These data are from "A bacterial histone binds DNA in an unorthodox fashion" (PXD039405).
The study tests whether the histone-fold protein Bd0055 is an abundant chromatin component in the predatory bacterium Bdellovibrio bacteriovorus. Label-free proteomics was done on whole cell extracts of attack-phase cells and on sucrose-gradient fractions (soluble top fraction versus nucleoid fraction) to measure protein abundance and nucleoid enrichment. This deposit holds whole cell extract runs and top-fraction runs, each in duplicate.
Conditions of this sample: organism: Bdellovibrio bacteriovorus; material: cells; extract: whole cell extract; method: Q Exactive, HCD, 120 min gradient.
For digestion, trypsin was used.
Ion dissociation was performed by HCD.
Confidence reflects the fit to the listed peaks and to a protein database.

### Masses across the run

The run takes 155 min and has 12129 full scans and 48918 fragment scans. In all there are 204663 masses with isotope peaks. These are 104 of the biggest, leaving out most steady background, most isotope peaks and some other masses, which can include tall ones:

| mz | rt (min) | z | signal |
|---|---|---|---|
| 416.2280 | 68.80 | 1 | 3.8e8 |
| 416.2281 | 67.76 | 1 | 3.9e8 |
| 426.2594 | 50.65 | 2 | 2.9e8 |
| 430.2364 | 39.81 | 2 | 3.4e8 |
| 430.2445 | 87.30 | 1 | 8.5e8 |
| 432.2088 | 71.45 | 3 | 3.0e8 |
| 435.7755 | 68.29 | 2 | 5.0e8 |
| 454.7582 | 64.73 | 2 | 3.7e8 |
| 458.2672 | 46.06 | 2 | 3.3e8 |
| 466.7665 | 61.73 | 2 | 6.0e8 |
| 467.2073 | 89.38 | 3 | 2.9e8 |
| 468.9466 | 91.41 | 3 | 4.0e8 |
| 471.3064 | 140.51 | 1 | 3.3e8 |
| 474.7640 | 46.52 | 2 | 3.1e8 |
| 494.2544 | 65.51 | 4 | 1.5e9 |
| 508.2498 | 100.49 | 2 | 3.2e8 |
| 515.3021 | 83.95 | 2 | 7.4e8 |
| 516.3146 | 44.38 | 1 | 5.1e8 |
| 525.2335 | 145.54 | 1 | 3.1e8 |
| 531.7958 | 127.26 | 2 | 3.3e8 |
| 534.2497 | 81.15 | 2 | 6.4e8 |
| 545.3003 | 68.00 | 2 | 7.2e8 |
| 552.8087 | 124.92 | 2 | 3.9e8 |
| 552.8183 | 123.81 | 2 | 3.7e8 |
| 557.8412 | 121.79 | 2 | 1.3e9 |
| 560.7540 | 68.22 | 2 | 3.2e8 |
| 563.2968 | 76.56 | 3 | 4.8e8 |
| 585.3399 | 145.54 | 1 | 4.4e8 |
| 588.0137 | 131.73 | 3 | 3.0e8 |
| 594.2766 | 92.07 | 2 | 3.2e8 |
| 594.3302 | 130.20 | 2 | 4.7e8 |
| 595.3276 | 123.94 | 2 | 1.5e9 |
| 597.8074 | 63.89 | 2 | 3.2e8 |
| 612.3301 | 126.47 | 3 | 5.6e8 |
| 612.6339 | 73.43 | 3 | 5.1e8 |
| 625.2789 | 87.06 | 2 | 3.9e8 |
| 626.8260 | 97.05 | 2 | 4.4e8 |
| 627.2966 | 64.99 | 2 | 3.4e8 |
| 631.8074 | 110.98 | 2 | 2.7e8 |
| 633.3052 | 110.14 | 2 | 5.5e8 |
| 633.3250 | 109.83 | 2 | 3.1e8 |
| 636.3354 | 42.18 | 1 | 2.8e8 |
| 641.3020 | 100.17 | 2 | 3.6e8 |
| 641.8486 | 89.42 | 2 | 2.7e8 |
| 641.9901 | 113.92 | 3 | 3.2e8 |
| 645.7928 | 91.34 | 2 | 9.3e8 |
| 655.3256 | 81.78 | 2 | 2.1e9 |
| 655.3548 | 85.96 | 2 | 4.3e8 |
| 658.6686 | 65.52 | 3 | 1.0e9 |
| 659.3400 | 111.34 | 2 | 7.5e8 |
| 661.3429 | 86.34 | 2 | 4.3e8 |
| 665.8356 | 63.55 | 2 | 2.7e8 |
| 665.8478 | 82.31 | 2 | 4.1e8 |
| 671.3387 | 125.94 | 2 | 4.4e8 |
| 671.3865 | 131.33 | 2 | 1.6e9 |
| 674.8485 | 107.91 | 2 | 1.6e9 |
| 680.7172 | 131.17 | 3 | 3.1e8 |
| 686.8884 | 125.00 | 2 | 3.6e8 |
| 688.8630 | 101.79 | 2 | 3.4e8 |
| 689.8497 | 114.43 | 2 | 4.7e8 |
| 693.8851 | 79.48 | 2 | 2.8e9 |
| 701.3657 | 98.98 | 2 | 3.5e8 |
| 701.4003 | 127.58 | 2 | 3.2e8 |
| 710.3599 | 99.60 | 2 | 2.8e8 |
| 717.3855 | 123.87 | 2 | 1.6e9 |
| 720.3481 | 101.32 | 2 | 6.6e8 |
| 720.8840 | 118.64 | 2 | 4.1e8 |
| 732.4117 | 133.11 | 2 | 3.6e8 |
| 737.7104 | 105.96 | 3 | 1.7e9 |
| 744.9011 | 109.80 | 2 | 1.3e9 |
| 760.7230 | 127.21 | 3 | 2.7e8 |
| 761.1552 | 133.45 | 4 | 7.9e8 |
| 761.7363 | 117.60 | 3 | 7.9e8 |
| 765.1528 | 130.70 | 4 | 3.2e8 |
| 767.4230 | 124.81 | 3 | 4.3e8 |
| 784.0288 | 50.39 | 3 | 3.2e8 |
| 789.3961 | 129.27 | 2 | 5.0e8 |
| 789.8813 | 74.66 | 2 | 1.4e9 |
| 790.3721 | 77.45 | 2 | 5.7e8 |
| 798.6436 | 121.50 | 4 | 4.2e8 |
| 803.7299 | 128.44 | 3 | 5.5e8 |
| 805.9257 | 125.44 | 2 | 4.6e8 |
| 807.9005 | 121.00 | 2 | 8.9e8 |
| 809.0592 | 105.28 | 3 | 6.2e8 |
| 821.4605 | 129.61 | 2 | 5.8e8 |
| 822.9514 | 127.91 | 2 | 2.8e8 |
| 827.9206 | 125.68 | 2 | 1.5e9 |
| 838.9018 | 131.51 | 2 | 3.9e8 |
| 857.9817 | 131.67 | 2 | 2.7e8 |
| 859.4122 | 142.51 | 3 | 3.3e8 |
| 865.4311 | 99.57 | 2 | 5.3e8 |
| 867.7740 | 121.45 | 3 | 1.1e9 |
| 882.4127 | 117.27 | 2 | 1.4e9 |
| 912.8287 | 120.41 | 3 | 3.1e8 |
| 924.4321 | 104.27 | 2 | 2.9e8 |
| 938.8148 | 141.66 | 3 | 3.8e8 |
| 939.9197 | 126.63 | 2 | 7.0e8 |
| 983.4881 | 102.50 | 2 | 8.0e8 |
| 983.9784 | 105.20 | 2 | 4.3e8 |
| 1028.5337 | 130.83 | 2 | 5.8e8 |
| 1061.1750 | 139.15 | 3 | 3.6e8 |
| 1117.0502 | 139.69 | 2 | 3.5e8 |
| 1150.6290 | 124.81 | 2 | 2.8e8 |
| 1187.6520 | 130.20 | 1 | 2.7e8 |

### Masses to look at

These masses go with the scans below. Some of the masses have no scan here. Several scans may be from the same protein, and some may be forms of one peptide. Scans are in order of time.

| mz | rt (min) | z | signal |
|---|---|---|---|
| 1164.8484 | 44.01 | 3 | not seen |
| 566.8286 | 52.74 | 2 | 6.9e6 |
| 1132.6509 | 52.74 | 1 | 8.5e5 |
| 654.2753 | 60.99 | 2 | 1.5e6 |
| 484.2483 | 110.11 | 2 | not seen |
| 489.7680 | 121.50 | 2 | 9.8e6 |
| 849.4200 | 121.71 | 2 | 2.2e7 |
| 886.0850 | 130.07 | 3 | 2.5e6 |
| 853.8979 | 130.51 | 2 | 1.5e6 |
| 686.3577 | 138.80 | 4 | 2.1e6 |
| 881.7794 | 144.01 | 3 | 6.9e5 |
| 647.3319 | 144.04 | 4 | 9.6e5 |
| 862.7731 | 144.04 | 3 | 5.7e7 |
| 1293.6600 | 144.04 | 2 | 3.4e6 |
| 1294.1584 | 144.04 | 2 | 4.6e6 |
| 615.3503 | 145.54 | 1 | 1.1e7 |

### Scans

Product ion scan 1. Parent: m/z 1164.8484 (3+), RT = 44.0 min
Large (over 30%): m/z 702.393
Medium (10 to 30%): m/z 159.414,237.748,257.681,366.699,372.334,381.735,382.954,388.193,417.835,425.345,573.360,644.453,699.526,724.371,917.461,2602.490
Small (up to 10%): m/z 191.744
Ions assigned: none made
Plausible peptides: none found

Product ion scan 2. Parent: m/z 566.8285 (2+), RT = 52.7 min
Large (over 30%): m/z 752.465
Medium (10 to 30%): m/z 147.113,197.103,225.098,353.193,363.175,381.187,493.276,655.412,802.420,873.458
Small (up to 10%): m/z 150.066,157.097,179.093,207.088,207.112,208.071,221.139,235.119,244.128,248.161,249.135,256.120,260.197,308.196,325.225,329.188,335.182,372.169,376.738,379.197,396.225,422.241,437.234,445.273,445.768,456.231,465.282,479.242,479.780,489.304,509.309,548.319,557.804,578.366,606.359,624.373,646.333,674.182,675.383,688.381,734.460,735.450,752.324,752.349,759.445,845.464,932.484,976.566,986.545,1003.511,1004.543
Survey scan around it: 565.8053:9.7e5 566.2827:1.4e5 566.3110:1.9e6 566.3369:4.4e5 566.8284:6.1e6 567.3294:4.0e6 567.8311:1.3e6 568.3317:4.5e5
Ions assigned: y1 at 147.113, b2 at 157.097, int(SH-CO) at 197.103, int(SH-H2O) at 207.088, int(SH) at 225.098, int(HP) at 235.119, b3 at 244.128, y2 at 260.197, int(PPI) at 308.196, a4 at 353.193, b4-H2O at 363.175, y7^2+ at 376.738, b4 at 381.187, int(PINA) at 396.225, int(PPIN) at 422.241, b9^2+ at 437.234, y4 at 445.273, y9-H2O^2+ at 479.780, int(PPINA) at 493.276, int(PINAL) at 509.309, int(PPINAL) at 606.359, y6 at 655.412, b7 at 688.381, y7 at 752.465, b8 at 802.420, a9 at 845.464, b9 at 873.458, y9 at 976.566, b10 at 986.545
Plausible peptides:
1) GVSHPPINALK (very strong, 99%)

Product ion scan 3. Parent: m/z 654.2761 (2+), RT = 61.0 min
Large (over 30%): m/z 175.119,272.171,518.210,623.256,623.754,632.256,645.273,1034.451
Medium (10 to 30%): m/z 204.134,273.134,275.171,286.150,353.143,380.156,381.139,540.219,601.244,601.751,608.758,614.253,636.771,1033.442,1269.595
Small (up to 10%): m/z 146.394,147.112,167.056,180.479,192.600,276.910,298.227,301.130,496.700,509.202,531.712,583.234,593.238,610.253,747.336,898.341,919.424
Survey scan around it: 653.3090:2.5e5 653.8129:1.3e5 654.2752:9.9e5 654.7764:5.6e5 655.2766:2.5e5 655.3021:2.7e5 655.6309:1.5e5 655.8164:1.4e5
Ions assigned: none made
Plausible peptides: unassigned

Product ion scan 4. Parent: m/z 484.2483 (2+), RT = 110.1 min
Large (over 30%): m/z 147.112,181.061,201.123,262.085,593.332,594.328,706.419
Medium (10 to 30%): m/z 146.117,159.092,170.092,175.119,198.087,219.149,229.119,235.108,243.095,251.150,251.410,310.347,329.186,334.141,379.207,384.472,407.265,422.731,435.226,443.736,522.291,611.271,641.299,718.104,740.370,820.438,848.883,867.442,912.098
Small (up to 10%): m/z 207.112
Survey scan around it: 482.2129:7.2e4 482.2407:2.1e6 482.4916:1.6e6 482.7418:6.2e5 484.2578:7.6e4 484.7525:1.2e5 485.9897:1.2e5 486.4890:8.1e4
Ions assigned: y1 at 147.112, b2-CH4SO at 198.087, b2 at 262.085, int(ADF) at 334.141, y3 at 407.265, y4 at 522.291, y5 at 593.332, y6 at 706.419
Plausible peptides:
1) NM[Oxidation]LADFLK (very strong, 99%)

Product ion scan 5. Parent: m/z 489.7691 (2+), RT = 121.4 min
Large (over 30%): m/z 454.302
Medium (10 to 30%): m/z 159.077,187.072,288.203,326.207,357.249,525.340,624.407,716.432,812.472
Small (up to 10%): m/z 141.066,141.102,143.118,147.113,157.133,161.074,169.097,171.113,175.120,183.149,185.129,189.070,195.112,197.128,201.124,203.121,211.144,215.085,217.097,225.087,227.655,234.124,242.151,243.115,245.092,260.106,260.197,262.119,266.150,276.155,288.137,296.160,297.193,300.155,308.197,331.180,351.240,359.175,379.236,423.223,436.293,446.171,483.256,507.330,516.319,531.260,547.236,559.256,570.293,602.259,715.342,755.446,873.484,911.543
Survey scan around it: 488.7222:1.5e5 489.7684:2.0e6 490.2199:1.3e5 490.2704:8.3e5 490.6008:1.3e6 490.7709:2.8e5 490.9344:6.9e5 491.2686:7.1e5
Ions assigned: none made
Plausible peptides: no reliable match

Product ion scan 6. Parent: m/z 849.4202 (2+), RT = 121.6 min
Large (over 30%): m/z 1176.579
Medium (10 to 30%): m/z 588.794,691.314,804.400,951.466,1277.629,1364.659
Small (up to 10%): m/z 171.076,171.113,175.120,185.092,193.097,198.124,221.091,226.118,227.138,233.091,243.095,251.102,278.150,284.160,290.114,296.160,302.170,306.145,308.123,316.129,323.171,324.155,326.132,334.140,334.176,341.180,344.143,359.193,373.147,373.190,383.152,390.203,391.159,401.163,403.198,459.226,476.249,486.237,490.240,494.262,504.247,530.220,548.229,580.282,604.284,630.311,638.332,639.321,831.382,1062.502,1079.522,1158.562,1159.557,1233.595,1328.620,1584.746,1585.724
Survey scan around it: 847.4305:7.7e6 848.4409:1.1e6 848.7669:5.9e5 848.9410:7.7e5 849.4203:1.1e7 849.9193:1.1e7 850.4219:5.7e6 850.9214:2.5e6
Ions assigned: b2 at 171.113, y1 at 175.120, int(GY-CO) at 193.097, int(PQ-CO) at 198.124, int(GY) at 221.091, int(PQ) at 226.118, int(YS-H2O) at 233.091, int(YS) at 251.102, int(GYS-H2O) at 290.114, int(GYS) at 308.123, int(WE) at 316.129, b3 at 334.176, b4-H2O at 403.198, int(QFIS) at 476.249, y3 at 490.240, b5-H2O at 504.247, y9-NH3^2+ at 580.282, y9^2+ at 588.794, y4 at 604.284, y10-H2O^2+ at 630.311, y10^2+ at 639.321, y5 at 691.314, y6 at 804.400, y7 at 951.466, y8-NH3 at 1062.502, y8 at 1079.522, y9-H2O at 1158.562, y9-NH3 at 1159.557, y9 at 1176.579, y10 at 1277.629, y11 at 1364.659, y13 at 1584.746
Plausible peptides:
1) LGYSTPQFISNWER (very strong, 99%)

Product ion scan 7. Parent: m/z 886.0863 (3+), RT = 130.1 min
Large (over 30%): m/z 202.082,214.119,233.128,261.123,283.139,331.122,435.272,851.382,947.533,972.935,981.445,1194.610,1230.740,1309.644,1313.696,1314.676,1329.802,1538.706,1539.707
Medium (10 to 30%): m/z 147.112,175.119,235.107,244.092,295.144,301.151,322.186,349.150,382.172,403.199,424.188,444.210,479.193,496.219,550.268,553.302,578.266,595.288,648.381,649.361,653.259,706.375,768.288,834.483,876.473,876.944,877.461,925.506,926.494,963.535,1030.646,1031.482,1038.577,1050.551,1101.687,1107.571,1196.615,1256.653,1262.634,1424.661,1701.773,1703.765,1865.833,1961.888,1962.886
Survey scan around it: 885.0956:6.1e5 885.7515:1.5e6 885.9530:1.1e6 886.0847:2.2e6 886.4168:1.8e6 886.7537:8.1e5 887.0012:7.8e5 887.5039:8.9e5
Ions assigned: none made
Plausible peptides: unassigned
Part of the spectrum fits: NSEIVEASSTGLLLLVK (2+), giving y1 at 147.112, b2 at 202.082, b3 at 331.122, b4 at 444.210, y10 at 1030.646, y11 at 1101.687, y13 at 1329.802

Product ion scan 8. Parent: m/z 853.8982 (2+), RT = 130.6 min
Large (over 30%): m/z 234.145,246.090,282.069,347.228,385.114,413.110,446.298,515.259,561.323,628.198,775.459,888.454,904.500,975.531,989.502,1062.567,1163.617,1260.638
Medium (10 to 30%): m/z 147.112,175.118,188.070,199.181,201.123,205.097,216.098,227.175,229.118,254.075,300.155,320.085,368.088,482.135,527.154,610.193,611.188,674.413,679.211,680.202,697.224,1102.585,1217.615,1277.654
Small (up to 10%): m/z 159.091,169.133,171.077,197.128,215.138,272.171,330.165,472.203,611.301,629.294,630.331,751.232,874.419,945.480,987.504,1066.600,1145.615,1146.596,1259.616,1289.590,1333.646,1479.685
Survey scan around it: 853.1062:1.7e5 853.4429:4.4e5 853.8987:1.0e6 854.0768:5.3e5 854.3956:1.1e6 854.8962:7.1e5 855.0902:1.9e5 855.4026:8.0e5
Ions assigned: none made
Plausible peptides: unidentified

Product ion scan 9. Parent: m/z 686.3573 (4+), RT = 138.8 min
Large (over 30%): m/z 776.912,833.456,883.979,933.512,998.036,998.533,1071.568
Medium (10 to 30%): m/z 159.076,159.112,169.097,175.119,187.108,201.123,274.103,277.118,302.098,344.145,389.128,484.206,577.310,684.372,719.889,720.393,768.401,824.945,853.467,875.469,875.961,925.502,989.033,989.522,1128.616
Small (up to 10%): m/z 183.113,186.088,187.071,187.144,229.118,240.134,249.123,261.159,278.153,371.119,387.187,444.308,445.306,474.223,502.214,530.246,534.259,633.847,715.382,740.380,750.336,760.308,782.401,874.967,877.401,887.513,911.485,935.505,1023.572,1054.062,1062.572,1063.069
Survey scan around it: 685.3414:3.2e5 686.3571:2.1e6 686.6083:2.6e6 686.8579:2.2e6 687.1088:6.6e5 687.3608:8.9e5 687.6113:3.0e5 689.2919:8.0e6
Ions assigned: int(SA) at 159.076, a2 at 159.112, b2-H2O at 169.097, y1 at 175.119, int(VT-H2O) at 183.113, int(NA) at 186.088, int(AD) at 187.071, b2 at 187.108, int(VT) at 201.123, int(DL) at 229.118, b3-H2O at 240.134, int(FE-CO) at 249.123, int(LF) at 261.159, int(SAD) at 274.103, int(FE) at 277.118, int(ADD) at 302.098, int(DDL) at 344.145, int(SADD) at 389.128, y3 at 444.308, y9^2+ at 577.310, y10^2+ at 633.847, y11^2+ at 684.372, y12^2+ at 719.889, y12^2+ 13C at 720.393, y13-NH3^2+ at 768.401, y13^2+ at 776.912, y14-NH3^2+ at 824.945, y14^2+ at 833.456, y15-H2O^2+ at 874.967, y15-NH3^2+ at 875.469, b8 at 877.401, y15^2+ at 883.979, y7 at 887.513, y16^2+ at 933.512, y17-H2O^2+ at 989.033, y17-NH3^2+ at 989.522, y17^2+ at 998.036, y8-H2O at 998.533, y18-H2O^2+ at 1062.572, y18-H2O^2+ 13C at 1063.069, y18^2+ at 1071.568
Plausible peptides:
1) VSADDLFEVTLNATIHEVTQDLRR (very strong, 99%)

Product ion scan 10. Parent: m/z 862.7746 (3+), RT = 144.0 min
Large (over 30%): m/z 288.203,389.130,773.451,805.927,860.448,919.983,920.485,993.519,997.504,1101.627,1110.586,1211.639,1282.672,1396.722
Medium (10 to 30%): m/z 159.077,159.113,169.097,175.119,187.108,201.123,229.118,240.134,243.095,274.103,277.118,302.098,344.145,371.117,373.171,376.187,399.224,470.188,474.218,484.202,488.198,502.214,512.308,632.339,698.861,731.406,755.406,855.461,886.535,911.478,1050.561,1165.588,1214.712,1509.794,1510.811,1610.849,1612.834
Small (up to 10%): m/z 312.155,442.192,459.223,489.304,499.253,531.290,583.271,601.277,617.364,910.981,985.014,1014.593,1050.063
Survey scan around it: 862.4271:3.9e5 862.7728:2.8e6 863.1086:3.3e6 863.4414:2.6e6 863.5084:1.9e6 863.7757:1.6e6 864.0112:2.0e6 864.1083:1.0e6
Compared with scan 9, this peptide measures about 156.10 Da lighter. Recurring here: scan 9's b2 and y1. Shifted by that mass, divided by the ion's charge: scan 9's y3 to 288.203 (y2 here), y7 to 731.406 (y6 here), y9^2+ to 499.253 (y8^2+ here), y13^2+ to 698.861 (y12^2+ here), y14^2+ to 755.406 (y13^2+ here).
Ions assigned: int(SA) at 159.077, a2 at 159.113, b2-H2O at 169.097, y1 at 175.119, b2 at 187.108, int(VT) at 201.123, int(DL) at 229.118, b3-H2O at 240.134, int(SAD) at 274.103, int(FE) at 277.118, y2 at 288.203, int(ADD) at 302.098, int(DDL) at 344.145, b4 at 373.171, int(DLF) at 376.187, int(SADD) at 389.130, b5-H2O at 470.188, b5 at 488.198, y8^2+ at 499.253, y4 at 531.290, b6-H2O at 583.271, b6 at 601.277, y5 at 632.339, y12^2+ at 698.861, y6 at 731.406, y13^2+ at 755.406, y14^2+ at 805.927, y15^2+ at 855.461, y7 at 860.448, y16-H2O^2+ at 910.981, y16-NH3^2+ at 911.478, y16^2+ at 919.983, y16^2+ 13C at 920.485, y17-NH3^2+ at 985.014, y17^2+ at 993.519, y8 at 997.504, y18^2+ at 1050.063, y18^2+ 13C at 1050.561, y9 at 1110.586, y10 at 1211.639, y11 at 1282.672, y12 at 1396.722, y13 at 1509.794, y14 at 1610.849
Plausible peptides:
1) VSADDLFEVTLNATIHEVTQDLR (very strong, 99%)

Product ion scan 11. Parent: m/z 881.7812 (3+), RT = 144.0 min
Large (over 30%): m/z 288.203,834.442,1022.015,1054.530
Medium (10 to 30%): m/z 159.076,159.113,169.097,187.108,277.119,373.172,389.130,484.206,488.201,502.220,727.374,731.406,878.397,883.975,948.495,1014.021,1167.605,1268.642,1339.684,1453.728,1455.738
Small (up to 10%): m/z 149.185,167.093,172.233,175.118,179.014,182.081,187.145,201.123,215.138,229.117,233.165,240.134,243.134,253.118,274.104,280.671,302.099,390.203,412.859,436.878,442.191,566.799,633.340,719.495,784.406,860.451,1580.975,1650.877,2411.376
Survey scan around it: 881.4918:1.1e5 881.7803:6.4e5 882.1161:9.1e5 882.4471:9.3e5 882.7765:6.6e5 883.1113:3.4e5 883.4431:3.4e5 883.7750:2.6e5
Compared with scan 10, the neutral mass is about 57.02 Da heavier. The peaks in common include scan 10's b2, b4, b5, y1, y2, y6 and y7. Moved by the same mass: that scan's y8 to 1054.530, y9 to 1167.605, y10 to 1268.642, y11 to 1339.684, y12 to 1453.728.
Ions assigned: int(SA) at 159.076, a2 at 159.113, b2-H2O at 169.097, y1 at 175.118, b2 at 187.108, int(TL-CO) at 187.145, int(VT) at 201.123, int(TL) at 215.138, int(DL) at 229.117, b3-H2O at 240.134, int(SAD) at 274.104, int(FE) at 277.119, y2 at 288.203, int(ADD) at 302.099, b4 at 373.172, int(SADD) at 389.130, int(LFE) at 390.203, b5 at 488.201, y12^2+ at 727.374, y6 at 731.406, y14^2+ at 834.442, y7 at 860.451, y15^2+ at 883.975, y16^2+ at 948.495, y17^2+ at 1022.015, y8 at 1054.530, y9 at 1167.605, y10 at 1268.642, y11 at 1339.684, y12 at 1453.728
Plausible peptides:
1) VSADDLFEVTLNATIH[Carbamidomethyl]EVTQDLR (strong, 90%)

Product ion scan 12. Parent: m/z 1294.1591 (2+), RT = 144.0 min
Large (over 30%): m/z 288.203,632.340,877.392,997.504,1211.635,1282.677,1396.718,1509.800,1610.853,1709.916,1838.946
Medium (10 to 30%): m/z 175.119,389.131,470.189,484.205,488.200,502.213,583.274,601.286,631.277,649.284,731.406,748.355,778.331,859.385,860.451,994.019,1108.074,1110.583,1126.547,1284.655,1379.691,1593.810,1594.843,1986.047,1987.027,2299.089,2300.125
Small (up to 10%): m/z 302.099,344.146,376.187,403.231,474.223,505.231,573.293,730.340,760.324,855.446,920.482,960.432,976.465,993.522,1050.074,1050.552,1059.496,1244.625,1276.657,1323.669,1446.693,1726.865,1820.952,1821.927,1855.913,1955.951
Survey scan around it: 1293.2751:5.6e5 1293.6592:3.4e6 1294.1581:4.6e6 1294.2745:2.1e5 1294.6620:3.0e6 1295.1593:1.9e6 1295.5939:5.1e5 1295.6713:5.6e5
Ions assigned: y1 at 175.119, y2 at 288.203, int(ADD) at 302.099, int(DDL) at 344.146, int(DLF) at 376.187, int(SADD) at 389.131, y3 at 403.231, b5-H2O at 470.189, b5 at 488.200, int(DLFE) at 505.231, b6-H2O at 583.274, b6 at 601.286, y5 at 632.340, b7-H2O at 730.340, y6 at 731.406, b7 at 748.355, b8-H2O at 859.385, y7 at 860.451, b8 at 877.392, b9 at 976.465, y17^2+ at 993.522, y17^2+ 13C at 994.019, y8 at 997.504, y18^2+ at 1050.074, b10-H2O at 1059.496, y9 at 1110.583, y10 at 1211.635, y11 at 1282.677, p-H2O^2+ at 1284.655, y12-NH3 at 1379.691, y12 at 1396.718, y13 at 1509.800, y14-NH3 at 1593.810, y14 at 1610.853, y15 at 1709.916, b16 at 1726.865, y16-H2O at 1820.952, y16-NH3 at 1821.927, y16 at 1838.946, b17 at 1855.913, y17 at 1986.047, b21 at 2299.089
Plausible peptides:
1) VSADDLFEVTLNATIHEVTQDLR isolated at M+1 (very strong, 99%)

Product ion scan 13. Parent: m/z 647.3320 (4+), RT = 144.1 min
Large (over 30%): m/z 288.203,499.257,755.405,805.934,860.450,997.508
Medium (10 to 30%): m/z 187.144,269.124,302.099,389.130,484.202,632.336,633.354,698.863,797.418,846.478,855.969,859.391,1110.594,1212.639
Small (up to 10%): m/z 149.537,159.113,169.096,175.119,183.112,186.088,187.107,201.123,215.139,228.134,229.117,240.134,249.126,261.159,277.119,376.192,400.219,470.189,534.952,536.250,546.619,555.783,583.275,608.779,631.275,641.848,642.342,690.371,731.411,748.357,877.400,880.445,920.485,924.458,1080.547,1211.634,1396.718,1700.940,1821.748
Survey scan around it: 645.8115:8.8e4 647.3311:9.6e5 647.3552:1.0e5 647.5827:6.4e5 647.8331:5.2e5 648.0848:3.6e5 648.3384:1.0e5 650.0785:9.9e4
The same neutral mass as scan 10, at another charge and at about the same time. Recurring here: that scan's y8, y8^2+, y9, y10, y12, y12^2+, y13^2+ and y14^2+.
Ions assigned: a2 at 159.113, b2-H2O at 169.096, y1 at 175.119, int(VT-H2O) at 183.112, int(NA) at 186.088, b2 at 187.107, int(TL-CO) at 187.144, int(VT) at 201.123, int(TL) at 215.139, int(LN) at 228.134, int(DL) at 229.117, b3-H2O at 240.134, int(FE-CO) at 249.126, int(LF) at 261.159, int(FE) at 277.119, y2 at 288.203, int(ADD) at 302.099, int(SADD) at 389.130, int(TLNA) at 400.219, b5-H2O at 470.189, y8^2+ at 499.257, b6-H2O at 583.275, y5 at 632.336, y11^2+ at 641.848, y12^2+ at 698.863, y6 at 731.411, b7 at 748.357, y13^2+ at 755.405, y14-NH3^2+ at 797.418, y14^2+ at 805.934, b8-H2O at 859.391, y7 at 860.450, b8 at 877.400, y8 at 997.508, y9 at 1110.594, y10 at 1211.634, y10 13C at 1212.639, y12 at 1396.718
Plausible peptides:
1) VSADDLFEVTLNATIHEVTQDLR (very strong, 99%)

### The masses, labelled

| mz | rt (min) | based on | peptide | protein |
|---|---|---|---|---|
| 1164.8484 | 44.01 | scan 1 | not assigned | - |
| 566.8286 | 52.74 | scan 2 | GVSHPPINALK | HTH cro/C1-type domain-containing protein (Q6MKA9) |
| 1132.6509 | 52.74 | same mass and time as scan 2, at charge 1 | GVSHPPINALK | HTH cro/C1-type domain-containing protein (Q6MKA9) |
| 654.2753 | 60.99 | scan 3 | not assigned | - |
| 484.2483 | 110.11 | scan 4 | NM[Oxidation]LADFLK | HTH cro/C1-type domain-containing protein (Q6MKA9) |
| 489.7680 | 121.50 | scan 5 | not assigned | - |
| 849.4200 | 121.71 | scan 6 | LGYSTPQFISNWER | HTH cro/C1-type domain-containing protein (Q6MKA9) |
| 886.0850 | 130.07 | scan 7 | not assigned | - |
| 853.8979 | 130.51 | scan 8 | not assigned | - |
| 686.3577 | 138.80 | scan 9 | VSADDLFEVTLNATIHEVTQDLRR | HTH cro/C1-type domain-containing protein (Q6MKA9) |
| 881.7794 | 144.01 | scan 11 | VSADDLFEVTLNATIH[Carbamidomethyl]EVTQDLR | HTH cro/C1-type domain-containing protein (Q6MKA9) |
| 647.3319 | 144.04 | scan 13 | VSADDLFEVTLNATIHEVTQDLR | HTH cro/C1-type domain-containing protein (Q6MKA9) |
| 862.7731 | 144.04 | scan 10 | VSADDLFEVTLNATIHEVTQDLR | HTH cro/C1-type domain-containing protein (Q6MKA9) |
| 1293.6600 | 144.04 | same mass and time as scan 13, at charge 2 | VSADDLFEVTLNATIHEVTQDLR | HTH cro/C1-type domain-containing protein (Q6MKA9) |
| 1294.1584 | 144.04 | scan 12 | VSADDLFEVTLNATIHEVTQDLR isolated at M+1 | HTH cro/C1-type domain-containing protein (Q6MKA9) |
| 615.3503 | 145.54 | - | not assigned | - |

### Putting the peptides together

- Scans 2, 4, 6, 9, 10, 11, 12 and 13: 5 peptides of HTH cro/C1-type domain-containing protein (Bd2497, Q6MKA9). These scans cover residues 5-12, 29-53 and 61-84 of its 92 residues.